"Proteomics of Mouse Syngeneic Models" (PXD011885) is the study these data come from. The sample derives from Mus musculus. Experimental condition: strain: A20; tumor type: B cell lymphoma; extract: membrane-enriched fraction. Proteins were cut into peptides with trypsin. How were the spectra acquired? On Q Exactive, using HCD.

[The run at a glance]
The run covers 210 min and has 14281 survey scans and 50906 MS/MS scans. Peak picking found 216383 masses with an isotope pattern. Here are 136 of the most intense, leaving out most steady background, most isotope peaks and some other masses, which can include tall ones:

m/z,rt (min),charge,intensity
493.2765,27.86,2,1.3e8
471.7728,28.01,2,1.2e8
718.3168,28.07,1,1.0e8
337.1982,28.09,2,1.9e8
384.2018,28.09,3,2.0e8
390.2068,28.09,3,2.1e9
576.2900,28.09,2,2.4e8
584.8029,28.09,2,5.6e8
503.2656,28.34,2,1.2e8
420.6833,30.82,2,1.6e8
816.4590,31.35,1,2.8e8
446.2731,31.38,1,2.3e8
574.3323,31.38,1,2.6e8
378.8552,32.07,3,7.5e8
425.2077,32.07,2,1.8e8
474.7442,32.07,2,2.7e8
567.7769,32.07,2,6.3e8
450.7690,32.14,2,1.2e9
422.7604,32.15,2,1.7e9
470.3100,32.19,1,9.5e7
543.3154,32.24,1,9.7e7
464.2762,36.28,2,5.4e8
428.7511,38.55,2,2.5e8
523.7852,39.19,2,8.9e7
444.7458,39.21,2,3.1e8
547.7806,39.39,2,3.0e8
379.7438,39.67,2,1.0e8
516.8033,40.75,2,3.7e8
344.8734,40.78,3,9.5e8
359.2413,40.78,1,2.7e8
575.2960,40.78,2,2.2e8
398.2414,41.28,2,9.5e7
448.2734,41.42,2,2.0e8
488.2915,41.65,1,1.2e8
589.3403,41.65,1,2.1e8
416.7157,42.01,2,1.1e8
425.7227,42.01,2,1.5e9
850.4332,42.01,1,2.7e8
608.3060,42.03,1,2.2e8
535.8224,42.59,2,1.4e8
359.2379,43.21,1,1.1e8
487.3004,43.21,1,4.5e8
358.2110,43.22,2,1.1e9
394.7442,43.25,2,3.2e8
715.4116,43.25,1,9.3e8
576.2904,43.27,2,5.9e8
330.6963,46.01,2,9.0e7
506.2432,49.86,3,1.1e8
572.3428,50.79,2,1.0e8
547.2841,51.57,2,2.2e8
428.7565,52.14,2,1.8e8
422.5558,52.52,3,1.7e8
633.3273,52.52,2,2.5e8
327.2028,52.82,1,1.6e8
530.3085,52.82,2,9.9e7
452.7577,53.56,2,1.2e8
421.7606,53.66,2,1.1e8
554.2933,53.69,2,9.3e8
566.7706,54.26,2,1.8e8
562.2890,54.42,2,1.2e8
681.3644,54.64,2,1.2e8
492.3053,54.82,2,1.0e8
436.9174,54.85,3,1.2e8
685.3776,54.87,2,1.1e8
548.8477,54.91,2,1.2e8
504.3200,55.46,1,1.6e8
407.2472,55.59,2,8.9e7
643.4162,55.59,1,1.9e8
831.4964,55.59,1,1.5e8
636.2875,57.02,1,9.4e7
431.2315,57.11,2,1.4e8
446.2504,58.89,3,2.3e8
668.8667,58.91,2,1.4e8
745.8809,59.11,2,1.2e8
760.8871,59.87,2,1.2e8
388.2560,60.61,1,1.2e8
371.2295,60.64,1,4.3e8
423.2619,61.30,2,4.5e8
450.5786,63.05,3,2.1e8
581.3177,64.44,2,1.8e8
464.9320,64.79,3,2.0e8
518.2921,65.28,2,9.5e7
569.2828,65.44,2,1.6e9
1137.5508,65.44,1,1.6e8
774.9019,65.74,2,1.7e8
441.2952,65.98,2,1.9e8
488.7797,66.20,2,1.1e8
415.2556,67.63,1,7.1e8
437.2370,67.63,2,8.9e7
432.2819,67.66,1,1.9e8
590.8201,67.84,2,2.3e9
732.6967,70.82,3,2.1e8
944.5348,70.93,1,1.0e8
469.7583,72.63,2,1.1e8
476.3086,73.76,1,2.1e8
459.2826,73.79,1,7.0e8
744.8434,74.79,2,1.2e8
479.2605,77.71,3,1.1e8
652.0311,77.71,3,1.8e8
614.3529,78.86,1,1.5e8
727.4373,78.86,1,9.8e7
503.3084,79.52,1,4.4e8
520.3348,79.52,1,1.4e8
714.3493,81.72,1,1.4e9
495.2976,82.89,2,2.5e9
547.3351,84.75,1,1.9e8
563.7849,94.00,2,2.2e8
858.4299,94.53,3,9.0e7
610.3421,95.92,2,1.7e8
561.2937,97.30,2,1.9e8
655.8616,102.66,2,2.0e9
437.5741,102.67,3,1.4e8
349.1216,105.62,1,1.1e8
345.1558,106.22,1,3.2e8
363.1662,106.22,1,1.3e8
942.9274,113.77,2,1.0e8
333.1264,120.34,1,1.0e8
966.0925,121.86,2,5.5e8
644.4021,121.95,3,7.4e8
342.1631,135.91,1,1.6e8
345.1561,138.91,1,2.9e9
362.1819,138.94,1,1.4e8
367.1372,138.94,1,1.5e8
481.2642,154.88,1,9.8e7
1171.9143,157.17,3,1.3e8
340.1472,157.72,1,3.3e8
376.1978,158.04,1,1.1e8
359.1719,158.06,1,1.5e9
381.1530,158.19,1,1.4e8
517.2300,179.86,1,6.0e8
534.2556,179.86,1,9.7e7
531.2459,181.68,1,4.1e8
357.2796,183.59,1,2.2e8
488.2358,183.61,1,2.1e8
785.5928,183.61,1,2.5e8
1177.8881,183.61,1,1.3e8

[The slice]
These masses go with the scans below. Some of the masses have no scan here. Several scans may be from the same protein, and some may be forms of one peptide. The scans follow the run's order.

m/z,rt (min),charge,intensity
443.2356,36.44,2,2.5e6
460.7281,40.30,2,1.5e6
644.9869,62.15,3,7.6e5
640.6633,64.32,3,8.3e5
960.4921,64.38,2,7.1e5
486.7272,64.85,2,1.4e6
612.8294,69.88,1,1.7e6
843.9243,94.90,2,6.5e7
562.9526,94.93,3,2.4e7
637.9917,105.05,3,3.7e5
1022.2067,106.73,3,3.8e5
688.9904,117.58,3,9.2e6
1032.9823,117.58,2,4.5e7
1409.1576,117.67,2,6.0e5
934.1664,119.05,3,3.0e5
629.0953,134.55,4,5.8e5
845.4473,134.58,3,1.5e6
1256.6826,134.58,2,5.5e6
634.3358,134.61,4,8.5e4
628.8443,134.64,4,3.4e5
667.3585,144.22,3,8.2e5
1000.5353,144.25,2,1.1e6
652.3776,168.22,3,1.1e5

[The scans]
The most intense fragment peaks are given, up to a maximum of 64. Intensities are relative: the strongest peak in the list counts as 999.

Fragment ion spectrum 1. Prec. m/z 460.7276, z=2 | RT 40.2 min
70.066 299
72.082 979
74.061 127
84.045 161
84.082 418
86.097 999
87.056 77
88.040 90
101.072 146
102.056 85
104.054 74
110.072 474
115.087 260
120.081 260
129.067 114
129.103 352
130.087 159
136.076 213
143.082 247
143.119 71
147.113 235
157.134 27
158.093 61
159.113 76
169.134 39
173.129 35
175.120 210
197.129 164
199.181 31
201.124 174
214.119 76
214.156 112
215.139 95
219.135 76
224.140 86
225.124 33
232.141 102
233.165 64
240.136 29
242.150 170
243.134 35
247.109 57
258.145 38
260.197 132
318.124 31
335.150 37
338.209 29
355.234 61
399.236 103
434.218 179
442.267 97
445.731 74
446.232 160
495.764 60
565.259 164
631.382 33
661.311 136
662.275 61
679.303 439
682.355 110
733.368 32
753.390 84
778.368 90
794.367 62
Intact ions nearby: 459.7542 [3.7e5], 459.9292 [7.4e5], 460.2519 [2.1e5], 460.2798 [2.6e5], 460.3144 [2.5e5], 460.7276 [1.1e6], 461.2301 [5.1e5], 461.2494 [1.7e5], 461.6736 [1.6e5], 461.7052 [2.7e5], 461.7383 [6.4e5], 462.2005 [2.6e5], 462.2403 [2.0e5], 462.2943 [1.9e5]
Assignments:
72.082,immonium V
87.056,immonium N
104.054,immonium M
115.087,a2
143.082,b2
158.093,y1-NH3
175.120,y1
214.156,a3
224.140,b3-H2O
242.150,b3
318.124,y2-NH3
335.150,y2
434.218,y3
565.259,y4
662.275,y5-NH3
679.303,y5
778.368,y6
Interpretation: AAVNMVC[+57.0215]R [confident, 99%]

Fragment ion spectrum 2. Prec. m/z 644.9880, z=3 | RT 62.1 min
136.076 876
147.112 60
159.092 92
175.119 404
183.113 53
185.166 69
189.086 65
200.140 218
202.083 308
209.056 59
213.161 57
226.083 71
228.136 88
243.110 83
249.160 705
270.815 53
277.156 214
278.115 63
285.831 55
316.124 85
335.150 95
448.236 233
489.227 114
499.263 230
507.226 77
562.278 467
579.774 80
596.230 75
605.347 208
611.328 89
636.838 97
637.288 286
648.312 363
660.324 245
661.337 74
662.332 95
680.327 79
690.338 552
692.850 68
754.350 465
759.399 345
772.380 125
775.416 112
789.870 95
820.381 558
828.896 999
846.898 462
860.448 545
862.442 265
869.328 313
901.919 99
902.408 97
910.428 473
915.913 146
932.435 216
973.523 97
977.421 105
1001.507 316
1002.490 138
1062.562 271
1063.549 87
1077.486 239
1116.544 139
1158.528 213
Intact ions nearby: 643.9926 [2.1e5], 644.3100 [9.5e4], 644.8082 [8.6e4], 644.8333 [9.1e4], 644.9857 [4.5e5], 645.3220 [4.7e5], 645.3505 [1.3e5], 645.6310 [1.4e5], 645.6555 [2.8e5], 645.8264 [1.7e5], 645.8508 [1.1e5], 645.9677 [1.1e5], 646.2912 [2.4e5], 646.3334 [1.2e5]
Assignments:
136.076,immonium Y
175.119,y1
200.140,internal NI-CO
228.136,internal NI
243.110,internal NQ
249.160,a2
277.156,b2
278.115,internal YN
335.150,y2
448.236,y3
499.263,internal NIRD
562.278,y4
579.774,y9++
637.288,y10++
690.338,y5
775.416,b6
820.381,y13-NH3++
828.896,y13++
901.919,y14-NH3++
910.428,y14++
932.435,y7
1001.507,b8
1158.528,y9
Interpretation: LYNIRDPENQQNLC[+57.0215]R [confident, 99%]

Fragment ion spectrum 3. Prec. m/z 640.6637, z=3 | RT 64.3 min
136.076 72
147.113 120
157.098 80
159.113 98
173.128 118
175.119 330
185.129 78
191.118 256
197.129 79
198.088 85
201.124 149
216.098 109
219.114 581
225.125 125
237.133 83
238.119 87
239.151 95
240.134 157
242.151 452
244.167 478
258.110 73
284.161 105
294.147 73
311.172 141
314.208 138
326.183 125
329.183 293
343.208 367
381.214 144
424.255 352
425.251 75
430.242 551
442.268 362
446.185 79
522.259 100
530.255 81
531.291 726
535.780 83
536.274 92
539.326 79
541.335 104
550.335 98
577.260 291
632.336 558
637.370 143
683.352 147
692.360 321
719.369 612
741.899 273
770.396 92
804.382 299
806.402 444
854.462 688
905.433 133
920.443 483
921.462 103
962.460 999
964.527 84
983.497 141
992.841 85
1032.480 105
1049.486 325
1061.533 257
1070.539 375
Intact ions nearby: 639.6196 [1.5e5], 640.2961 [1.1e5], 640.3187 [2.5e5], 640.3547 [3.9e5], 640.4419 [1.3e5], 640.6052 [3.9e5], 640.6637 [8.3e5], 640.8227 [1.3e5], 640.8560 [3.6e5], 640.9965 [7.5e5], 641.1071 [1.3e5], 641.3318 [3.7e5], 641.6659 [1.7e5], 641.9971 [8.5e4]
Assignments:
173.128,internal SL-CO
175.119,y1
198.088,internal QS-H2O
201.124,internal SL
216.098,internal QS
225.125,b2-NH3
242.151,b2
258.110,internal QE
311.172,b3-H2O
314.208,internal SLL
326.183,y3-NH3
329.183,b3
343.208,y3
424.255,b4-H2O
430.242,y4
442.268,b4
531.291,y5
632.336,y6
719.369,y7
806.402,y8
854.462,b8-NH3
920.443,y9
983.497,b9-NH3
1049.486,y10
Interpretation: LQSLLTSQENSSTTSPAR [confident, 99%]

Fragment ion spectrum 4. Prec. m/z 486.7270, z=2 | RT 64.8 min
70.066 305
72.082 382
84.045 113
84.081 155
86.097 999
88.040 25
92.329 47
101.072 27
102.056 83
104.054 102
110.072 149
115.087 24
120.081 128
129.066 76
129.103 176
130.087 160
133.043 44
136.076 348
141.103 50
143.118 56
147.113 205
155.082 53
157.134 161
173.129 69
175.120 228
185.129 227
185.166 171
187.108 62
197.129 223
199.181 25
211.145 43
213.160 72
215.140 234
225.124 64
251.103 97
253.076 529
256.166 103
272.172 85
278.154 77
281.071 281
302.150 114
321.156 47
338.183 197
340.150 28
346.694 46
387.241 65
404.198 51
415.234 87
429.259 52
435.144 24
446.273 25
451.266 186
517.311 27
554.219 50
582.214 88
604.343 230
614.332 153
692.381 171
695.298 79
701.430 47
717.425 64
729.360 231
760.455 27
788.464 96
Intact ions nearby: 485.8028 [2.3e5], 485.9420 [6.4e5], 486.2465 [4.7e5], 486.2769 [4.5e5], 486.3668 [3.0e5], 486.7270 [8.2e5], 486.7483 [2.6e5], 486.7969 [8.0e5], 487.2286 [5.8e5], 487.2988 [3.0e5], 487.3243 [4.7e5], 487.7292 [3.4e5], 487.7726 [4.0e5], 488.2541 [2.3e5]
Assignments:
70.066,immonium P
84.081,immonium K-NH3
86.097,immonium L/I
104.054,immonium M
110.072,immonium H
120.081,immonium F
129.103,y1-H2O
130.087,y1-NH3
147.113,y1
155.082,internal PG
253.076,a2
278.154,y2
281.071,b2
302.150,internal PGF
338.183,y6-NH3++
346.694,y6++
415.234,internal PGFI
435.144,b4
554.219,a5
582.214,b5
692.381,y6
695.298,b6
Interpretation: C[+39.9949]HPGFIMK [tentative, 60%] or other [tentative, 40%]

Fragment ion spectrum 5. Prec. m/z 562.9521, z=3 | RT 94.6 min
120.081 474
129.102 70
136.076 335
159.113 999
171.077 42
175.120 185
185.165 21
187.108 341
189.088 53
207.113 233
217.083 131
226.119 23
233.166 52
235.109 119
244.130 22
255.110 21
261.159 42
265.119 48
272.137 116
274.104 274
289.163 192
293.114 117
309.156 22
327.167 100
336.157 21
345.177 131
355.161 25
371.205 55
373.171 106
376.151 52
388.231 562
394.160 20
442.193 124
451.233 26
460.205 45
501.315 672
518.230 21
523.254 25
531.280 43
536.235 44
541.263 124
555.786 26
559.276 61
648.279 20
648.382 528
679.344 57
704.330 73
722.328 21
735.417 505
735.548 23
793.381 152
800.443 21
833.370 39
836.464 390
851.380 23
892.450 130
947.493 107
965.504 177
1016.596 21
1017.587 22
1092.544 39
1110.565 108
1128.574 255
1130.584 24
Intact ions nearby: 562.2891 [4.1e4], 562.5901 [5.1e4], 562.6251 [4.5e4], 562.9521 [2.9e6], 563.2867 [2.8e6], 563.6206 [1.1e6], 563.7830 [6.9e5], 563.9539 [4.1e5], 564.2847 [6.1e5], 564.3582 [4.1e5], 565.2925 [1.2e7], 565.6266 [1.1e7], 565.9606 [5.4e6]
Assignments:
120.081,immonium F
136.076,immonium Y
159.113,a2
171.077,internal TS-H2O
175.120,y1
187.108,b2
189.088,internal TS
207.113,internal SF-CO
217.083,internal TD
233.166,internal FL-CO
235.109,internal SF
261.159,internal FL
265.119,internal YE-CO
272.137,y2-NH3
274.104,internal TDG
289.163,y2
293.114,internal YE
336.157,internal TSF
371.205,y3-NH3
373.171,internal VTDG
376.151,internal YET-H2O
388.231,y3
394.160,internal YET
442.193,b5-H2O
460.205,b5
501.315,y4
531.280,a6
541.263,b6-H2O
555.786,y9-H2O++
559.276,b6
648.382,y5
704.330,b7-H2O
735.417,y6
833.370,b8-H2O
836.464,y7
851.380,b8
947.493,y8-H2O
965.504,y8
1110.565,y9-H2O
1128.574,y9
Interpretation: SVTDGVYETSFLVNR [confident, 98%]

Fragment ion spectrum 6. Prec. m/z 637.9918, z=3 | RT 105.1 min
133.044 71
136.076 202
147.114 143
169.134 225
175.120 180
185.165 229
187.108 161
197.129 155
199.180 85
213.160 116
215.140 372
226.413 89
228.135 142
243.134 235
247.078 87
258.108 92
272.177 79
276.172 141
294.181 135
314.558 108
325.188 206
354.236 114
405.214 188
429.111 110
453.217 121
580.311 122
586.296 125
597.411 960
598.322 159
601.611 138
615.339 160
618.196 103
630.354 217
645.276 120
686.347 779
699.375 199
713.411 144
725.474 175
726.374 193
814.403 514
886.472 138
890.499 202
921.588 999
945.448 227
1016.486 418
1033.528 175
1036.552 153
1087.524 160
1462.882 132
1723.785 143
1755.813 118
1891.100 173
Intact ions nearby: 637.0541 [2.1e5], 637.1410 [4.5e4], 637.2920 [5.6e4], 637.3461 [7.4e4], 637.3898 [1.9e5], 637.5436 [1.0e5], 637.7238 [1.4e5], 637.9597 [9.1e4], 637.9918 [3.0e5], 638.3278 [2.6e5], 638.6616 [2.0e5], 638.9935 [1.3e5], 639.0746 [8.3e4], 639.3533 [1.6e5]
Assignments:
136.076,immonium Y
147.114,y1
185.165,a2
213.160,b2
258.108,internal EGA
276.172,y2-H2O
294.181,y2
405.214,y3-H2O
580.311,b6-H2O
586.296,y4
598.322,b6
699.375,y5
726.374,b7
814.403,y6
945.448,y7
1016.486,y8
1087.524,y9
Interpretation: LVQEGAQVAAMDLYEFK [confident, 99%]

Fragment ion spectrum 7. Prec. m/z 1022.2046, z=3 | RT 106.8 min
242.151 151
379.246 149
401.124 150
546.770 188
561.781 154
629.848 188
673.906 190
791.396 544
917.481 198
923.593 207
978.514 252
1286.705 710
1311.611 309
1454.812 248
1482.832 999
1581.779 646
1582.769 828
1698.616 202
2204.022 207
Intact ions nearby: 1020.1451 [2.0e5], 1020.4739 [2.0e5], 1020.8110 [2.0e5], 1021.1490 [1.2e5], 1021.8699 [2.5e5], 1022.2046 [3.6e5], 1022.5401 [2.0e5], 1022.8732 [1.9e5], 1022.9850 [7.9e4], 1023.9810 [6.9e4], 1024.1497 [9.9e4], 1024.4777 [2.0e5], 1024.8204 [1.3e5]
Assignments:
242.151,b2
791.396,y15++
1286.705,b10
1482.832,b12
1581.779,y15
1582.769,y15 iso1
Interpretation: LQEILRPC[+57.0215]YIPVPSSSSSTLSNIC[+57.0215]LTK isolated at M+1 [tentative, 60%] or other [tentative, 40%]

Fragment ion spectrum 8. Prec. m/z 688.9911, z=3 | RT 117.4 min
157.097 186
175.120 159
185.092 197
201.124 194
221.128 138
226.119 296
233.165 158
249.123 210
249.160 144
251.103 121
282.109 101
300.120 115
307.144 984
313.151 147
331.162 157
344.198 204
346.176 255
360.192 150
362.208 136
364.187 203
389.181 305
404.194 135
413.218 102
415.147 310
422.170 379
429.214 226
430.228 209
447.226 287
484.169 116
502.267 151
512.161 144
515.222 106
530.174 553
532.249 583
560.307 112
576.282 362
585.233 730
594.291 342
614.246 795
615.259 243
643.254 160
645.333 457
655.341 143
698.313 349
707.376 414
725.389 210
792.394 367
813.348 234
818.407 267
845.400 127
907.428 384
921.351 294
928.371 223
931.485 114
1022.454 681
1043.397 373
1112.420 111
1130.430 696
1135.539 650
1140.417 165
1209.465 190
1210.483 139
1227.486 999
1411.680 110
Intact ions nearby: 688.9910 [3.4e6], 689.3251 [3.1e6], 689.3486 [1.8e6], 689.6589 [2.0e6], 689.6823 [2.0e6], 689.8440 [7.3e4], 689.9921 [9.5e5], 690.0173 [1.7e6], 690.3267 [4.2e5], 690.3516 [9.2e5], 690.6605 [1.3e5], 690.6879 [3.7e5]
Assignments:
157.097,internal PS-CO
185.092,internal PS
201.124,b2
221.128,internal TF-CO
249.123,internal TF
251.103,internal SY
282.109,internal PSD-H2O
300.120,internal PSD
307.144,y2
344.198,internal LTF-H2O
346.176,b3-H2O
362.208,internal LTF
364.187,b3
415.147,internal PSDD
422.170,y3
530.174,internal PSDDD
560.307,b5-H2O
585.233,y4
614.246,y10++
643.254,internal PSDDDI
698.313,y5
707.376,b6-H2O
725.389,b6
813.348,y6
928.371,y7
1043.397,y8
1112.420,y9-H2O
1130.430,y9
1209.465,y10-H2O
1227.486,y10
Interpretation: LSYLTFIPSDDDIYDC[+57.0215]K [confident, 99%]
Probable second peptide in the scan: TTQVPQYILDDFIQNDR (3+), giving y1 175.120, b3 331.162, b4 430.228, y4 532.249, y5 645.333, b6 655.341, b7 818.407, y7 907.428, b8 931.485, y8 1022.454, y9 1135.539, y11 1411.680

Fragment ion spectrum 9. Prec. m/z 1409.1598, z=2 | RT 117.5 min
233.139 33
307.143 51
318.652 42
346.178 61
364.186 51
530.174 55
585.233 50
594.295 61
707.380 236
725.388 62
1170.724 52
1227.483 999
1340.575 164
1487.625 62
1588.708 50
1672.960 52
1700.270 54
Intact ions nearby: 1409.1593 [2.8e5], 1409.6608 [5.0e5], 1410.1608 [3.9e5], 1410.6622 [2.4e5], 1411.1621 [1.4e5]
Assignments:
307.143,y2
346.178,internal LSY-H2O
364.186,internal LSY
530.174,internal PSDDD
585.233,y4
1227.483,y10
1340.575,y11
1487.625,y12
1588.708,y13
Interpretation: DHSFHKLSYLTFIPSDDDIYDC[+57.0215]K isolated at M+1 [fairly confident, 90%]

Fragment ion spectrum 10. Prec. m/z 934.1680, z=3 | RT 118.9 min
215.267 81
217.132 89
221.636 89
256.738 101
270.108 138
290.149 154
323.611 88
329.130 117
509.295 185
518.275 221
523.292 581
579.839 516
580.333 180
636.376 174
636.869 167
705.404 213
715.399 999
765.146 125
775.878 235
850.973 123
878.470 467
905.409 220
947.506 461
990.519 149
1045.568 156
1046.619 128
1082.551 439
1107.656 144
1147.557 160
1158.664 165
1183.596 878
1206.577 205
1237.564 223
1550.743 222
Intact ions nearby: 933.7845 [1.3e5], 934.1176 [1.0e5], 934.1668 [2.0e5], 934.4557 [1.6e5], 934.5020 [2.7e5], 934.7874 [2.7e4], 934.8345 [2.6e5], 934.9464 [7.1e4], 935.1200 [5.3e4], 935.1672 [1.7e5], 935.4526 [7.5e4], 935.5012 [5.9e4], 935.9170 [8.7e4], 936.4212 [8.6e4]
Assignments:
270.108,internal PGD
523.292,b9++
579.839,b10++
636.376,b11++
715.399,y7
878.470,y8
1045.568,b9
1082.551,y10
1158.664,b10
1183.596,y11
Interpretation: TPLLQQHNLLLC[+57.0215]SVTGFYPGDISVK [fairly confident, 90%]

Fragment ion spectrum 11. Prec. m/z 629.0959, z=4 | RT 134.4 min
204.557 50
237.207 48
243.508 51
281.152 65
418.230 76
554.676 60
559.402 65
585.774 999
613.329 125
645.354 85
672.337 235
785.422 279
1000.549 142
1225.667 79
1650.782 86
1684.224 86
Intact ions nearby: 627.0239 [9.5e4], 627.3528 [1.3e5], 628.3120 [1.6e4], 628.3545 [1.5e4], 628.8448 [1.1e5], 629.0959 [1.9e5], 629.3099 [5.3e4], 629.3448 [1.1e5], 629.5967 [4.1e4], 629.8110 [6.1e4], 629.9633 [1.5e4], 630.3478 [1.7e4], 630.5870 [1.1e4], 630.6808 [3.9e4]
Assignments:
418.230,y4
613.329,y12++
645.354,y6
672.337,b6
785.422,b7
1000.549,y10
1225.667,y12
Interpretation: LPEFGQLILFEPQGGLQNIAAEK isolated at M+1 [fairly confident, 90%]

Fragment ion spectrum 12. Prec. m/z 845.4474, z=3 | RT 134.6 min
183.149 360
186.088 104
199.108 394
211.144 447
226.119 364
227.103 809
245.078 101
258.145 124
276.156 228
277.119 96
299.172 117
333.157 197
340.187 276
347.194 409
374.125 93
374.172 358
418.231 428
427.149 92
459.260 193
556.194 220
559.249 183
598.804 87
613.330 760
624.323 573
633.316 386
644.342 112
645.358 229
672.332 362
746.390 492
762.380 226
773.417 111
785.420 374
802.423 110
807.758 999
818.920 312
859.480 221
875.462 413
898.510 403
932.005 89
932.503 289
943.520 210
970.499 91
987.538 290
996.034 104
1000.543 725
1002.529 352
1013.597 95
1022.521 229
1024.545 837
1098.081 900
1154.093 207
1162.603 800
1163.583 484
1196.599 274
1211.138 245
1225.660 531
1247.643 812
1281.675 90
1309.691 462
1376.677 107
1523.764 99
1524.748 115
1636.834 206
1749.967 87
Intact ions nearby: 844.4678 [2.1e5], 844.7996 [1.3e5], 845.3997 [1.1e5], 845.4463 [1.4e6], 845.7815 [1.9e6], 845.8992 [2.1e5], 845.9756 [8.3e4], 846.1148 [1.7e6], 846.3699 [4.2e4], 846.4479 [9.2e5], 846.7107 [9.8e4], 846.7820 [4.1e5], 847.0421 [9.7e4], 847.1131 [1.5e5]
Assignments:
183.149,a2
186.088,internal GQ
199.108,internal PE-CO
211.144,b2
226.119,internal PQ
227.103,internal PE
258.145,y2-H2O
276.156,y2
277.119,internal EF
299.172,internal GQL
333.157,internal FGQ
340.187,b3
347.194,y3
374.172,internal PEF
418.231,y4
559.249,internal PEFGQ
613.330,y12++
644.342,a6
645.358,y6
672.332,b6
762.380,y14++
773.417,y7
785.420,b7
807.758,y22+++
818.920,y15++
875.462,y16++
898.510,b8
932.005,y17++
943.520,y9
996.034,y18++
1000.543,y10
1024.545,y19++
1098.081,y20++
1154.093,y21-NH3++
1162.603,y21++
1211.138,y22++
1225.660,y12
1309.691,b11
1376.677,y13
1523.764,y14
1636.834,y15
Interpretation: LPEFGQLILFEPQGGLQNIAAEK with a sodium ion in place of a proton (+21.982 Da) (unlocalised) [fairly confident, 90%]

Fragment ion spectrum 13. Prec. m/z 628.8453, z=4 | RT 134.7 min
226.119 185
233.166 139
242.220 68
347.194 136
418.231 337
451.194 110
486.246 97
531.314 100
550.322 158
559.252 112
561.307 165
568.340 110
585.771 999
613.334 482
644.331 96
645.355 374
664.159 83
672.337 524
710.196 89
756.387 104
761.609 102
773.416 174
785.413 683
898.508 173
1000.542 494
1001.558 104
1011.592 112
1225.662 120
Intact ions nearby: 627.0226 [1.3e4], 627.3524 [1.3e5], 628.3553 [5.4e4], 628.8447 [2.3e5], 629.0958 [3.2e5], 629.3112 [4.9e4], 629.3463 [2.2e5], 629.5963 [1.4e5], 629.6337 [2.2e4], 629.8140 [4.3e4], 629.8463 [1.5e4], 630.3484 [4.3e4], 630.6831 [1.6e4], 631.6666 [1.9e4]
Compared with scan 12, this peptide measures about 21.97 Da lighter. Shared peaks include scan 12's b8, y3, y4, y6, y7, y10, y12 and y12++.
Assignments:
226.119,internal PQ
347.194,y3
418.231,y4
531.314,y5
559.252,internal PEFGQ
613.334,y12++
645.355,y6
672.337,b6
756.387,y7-NH3
773.416,y7
785.413,b7
898.508,b8
1000.542,y10
1011.592,b9
1225.662,y12
Interpretation: LPEFGQLILFEPQGGLQNIAAEK [confident, 99%]

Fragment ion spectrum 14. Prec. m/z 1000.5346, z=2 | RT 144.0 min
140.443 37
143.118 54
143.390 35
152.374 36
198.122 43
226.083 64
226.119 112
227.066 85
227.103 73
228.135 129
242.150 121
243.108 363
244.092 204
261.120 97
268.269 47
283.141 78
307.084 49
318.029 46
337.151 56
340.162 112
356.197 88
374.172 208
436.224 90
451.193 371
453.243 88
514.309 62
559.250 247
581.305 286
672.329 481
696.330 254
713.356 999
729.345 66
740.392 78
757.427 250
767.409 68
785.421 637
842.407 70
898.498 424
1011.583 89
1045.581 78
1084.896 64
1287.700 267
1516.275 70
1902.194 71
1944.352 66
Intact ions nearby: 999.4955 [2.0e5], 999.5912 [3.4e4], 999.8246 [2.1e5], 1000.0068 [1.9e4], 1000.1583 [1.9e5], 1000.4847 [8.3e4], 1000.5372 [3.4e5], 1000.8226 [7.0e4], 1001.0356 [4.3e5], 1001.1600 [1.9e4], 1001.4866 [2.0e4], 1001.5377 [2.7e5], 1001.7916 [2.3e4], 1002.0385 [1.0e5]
Against scan 13, the neutral mass is about 512.30 Da lighter. The peaks in common include scan 13's b6, b7, b8 and b9. Shifted by that mass: that scan's y7 to 261.120 (y2 here), y12 to 713.356 (y7 here).
Assignments:
198.122,internal PQ-CO
226.119,internal PQ
227.103,internal PE
228.135,internal GGL
242.150,internal QL
243.108,y2-H2O
244.092,y2-NH3
261.120,y2
283.141,internal PQG
340.162,internal PQGG
374.172,internal PEF
453.243,internal PQGGL
559.250,internal PEFGQ
581.305,internal PQGGLQ
672.329,b6
696.330,y7-NH3
713.356,y7
757.427,a7
767.409,b7-H2O
785.421,b7
842.407,y8
898.498,b8
1011.583,b9
1287.700,b11
Interpretation: LPEFGQLILFEPQGGLQN [fairly confident, 90%]

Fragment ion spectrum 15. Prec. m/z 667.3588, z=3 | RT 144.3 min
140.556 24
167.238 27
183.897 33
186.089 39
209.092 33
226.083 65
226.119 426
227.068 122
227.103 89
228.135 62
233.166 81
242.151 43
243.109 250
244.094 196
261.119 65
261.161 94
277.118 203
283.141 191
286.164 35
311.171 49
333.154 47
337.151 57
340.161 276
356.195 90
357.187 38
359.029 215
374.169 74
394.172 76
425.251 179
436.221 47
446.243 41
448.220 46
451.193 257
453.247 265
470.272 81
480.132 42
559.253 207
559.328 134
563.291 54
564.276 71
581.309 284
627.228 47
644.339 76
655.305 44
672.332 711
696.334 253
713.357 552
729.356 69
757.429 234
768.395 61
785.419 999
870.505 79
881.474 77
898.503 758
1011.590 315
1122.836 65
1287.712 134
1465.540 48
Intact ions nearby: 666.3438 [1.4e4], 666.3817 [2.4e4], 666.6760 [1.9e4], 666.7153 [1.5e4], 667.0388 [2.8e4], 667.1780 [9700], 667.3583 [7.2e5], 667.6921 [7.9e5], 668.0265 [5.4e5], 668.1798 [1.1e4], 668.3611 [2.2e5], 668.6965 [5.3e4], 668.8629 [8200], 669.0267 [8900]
Same neutral mass as scan 14, at another charge and at about the same time. Recurring here: that scan's b6, b7, b8, b9, y2 and y7.
Assignments:
186.089,internal GQ
209.092,internal PE-H2O
226.119,internal PQ
227.103,internal PE
228.135,internal GGL
233.166,internal LF-CO
242.151,internal QL
243.109,y2-H2O
244.094,y2-NH3
261.119,y2
261.161,internal LF
277.118,internal EF
283.141,internal PQG
333.154,internal FGQ
340.161,internal PQGG
356.195,y3-H2O
374.169,internal PEF
446.243,internal FGQL
453.247,internal PQGGL
559.253,internal PEFGQ
644.339,a6
655.305,b6-NH3
672.332,b6
696.334,y7-NH3
713.357,y7
757.429,a7
768.395,b7-NH3
785.419,b7
870.505,a8
881.474,b8-NH3
898.503,b8
1011.590,b9
Interpretation: LPEFGQLILFEPQGGLQN [fairly confident, 90%]

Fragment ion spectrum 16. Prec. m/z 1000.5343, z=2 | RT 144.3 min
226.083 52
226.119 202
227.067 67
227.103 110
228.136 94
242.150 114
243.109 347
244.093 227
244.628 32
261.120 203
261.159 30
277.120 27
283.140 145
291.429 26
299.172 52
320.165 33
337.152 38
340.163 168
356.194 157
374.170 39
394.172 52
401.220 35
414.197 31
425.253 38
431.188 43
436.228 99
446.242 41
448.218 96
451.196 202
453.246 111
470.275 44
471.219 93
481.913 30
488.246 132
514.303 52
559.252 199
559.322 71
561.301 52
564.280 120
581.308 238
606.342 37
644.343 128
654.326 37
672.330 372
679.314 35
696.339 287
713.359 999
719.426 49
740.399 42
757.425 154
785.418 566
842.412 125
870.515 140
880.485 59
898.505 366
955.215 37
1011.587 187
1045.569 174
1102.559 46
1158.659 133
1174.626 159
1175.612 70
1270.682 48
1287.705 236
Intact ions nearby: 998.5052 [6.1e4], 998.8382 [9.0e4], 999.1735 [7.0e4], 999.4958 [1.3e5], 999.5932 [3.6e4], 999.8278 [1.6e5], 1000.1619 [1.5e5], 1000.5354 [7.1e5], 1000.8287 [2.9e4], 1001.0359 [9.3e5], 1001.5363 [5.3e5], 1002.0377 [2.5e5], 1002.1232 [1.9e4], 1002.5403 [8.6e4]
Same neutral mass as scan 15, at another charge and at about the same time. The peaks in common include scan 15's b6, b7, b8, b9, y2 and y7.
Assignments:
226.119,internal PQ
227.103,internal PE
228.136,internal GGL
242.150,internal QL
243.109,y2-H2O
244.093,y2-NH3
261.120,y2
261.159,internal LF
277.120,internal EF
283.140,internal PQG
299.172,internal GQL
340.163,internal PQGG
356.194,y3-H2O
374.170,internal PEF
414.197,y4-NH3
446.242,internal FGQL
453.246,internal PQGGL
471.219,y5-NH3
488.246,y5
559.252,internal PEFGQ
581.308,internal PQGGLQ
644.343,a6
654.326,b6-H2O
672.330,b6
696.339,y7-NH3
713.359,y7
757.425,a7
785.418,b7
842.412,y8
870.515,a8
880.485,b8-H2O
898.505,b8
1011.587,b9
1102.559,y10
1158.659,b10
1270.682,b11-NH3
1287.705,b11
Interpretation: LPEFGQLILFEPQGGLQN [fairly confident, 90%]

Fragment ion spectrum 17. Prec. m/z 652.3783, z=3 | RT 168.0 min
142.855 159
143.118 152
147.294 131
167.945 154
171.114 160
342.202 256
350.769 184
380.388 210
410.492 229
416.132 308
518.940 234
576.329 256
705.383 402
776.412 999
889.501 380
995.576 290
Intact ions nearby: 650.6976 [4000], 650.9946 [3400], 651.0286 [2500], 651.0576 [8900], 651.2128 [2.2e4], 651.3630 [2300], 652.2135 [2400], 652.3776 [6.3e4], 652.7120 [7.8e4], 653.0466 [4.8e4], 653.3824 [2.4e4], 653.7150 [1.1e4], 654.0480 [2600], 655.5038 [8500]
Assignments:
143.118,a2
171.114,b2
342.202,internal ILD
576.329,y6
705.383,y7
776.412,y8
889.501,y9
995.576,b9
Interpretation: AVILDLLQEALAEAGLTSK [fairly confident, 90%]

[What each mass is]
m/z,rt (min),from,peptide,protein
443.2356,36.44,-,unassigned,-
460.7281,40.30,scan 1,AAVNMVC[+57.0215]R,H2-Ob
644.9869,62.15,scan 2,LYNIRDPENQQNLC[+57.0215]R,a variant or close relative of Apobec3
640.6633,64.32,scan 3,LQSLLTSQENSSTTSPAR,Cr1l
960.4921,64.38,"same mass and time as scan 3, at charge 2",LQSLLTSQENSSTTSPAR,Cr1l
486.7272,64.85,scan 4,C[+39.9949]HPGFIMK (uncertain),"Cr1l, if the peptide is right"
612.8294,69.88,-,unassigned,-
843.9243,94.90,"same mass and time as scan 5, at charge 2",SVTDGVYETSFLVNR,H2-Aa (or a close relative)
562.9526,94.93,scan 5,SVTDGVYETSFLVNR,H2-Aa (or a close relative)
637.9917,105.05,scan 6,LVQEGAQVAAMDLYEFK,Apobec3
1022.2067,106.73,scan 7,LQEILRPC[+57.0215]YIPVPSSSSSTLSNIC[+57.0215]LTK isolated at M+1 (uncertain),"a variant or close relative of Apobec3, if the peptide is right"
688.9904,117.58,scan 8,LSYLTFIPSDDDIYDC[+57.0215]K,H2-Aa (or a close relative)
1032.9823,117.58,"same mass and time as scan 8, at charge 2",LSYLTFIPSDDDIYDC[+57.0215]K,H2-Aa (or a close relative)
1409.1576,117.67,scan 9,DHSFHKLSYLTFIPSDDDIYDC[+57.0215]K isolated at M+1,H2-Aa (or a close relative)
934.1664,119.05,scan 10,TPLLQQHNLLLC[+57.0215]SVTGFYPGDISVK,H2-Ob
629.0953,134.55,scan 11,LPEFGQLILFEPQGGLQNIAAEK isolated at M+1,H2-Aa
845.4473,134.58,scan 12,LPEFGQLILFEPQGGLQNIAAEK with a sodium ion in place of a proton (+21.982 Da) (unlocalised),H2-Aa
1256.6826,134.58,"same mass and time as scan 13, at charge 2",LPEFGQLILFEPQGGLQNIAAEK,H2-Aa
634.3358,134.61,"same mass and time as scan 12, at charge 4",LPEFGQLILFEPQGGLQNIAAEK + a sodium ion in place of a proton (+21.982 Da) (site open),H2-Aa
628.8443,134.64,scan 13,LPEFGQLILFEPQGGLQNIAAEK,H2-Aa
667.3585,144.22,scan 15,LPEFGQLILFEPQGGLQN,H2-Aa
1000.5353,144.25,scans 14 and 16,LPEFGQLILFEPQGGLQN,H2-Aa
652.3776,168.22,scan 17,AVILDLLQEALAEAGLTSK,Osgep

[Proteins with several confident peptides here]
- Scans 1 and 10: 2 peptides of Histocompatibility 2, O region beta locus (H2-Ob, A0A494BB12). These scans cover residues 99-106 and 132-156 of its 303 residues.
- Scans 2 and 6: 2 peptides of DNA dC->dU-editing enzyme APOBEC-3 (Apobec3, Q99J72) or of its close relatives. Scan 7 may belong here too.
- Scans 5, 8, 9, 11, 12, 13, 14, 15 and 16: 5 peptides of H-2 class II histocompatibility antigen, A-D alpha chain (H2-Aa, P04228). These scans cover residues 72-94 and 154-191 of its 256 residues. 3 of the peptides could also come from a close relative.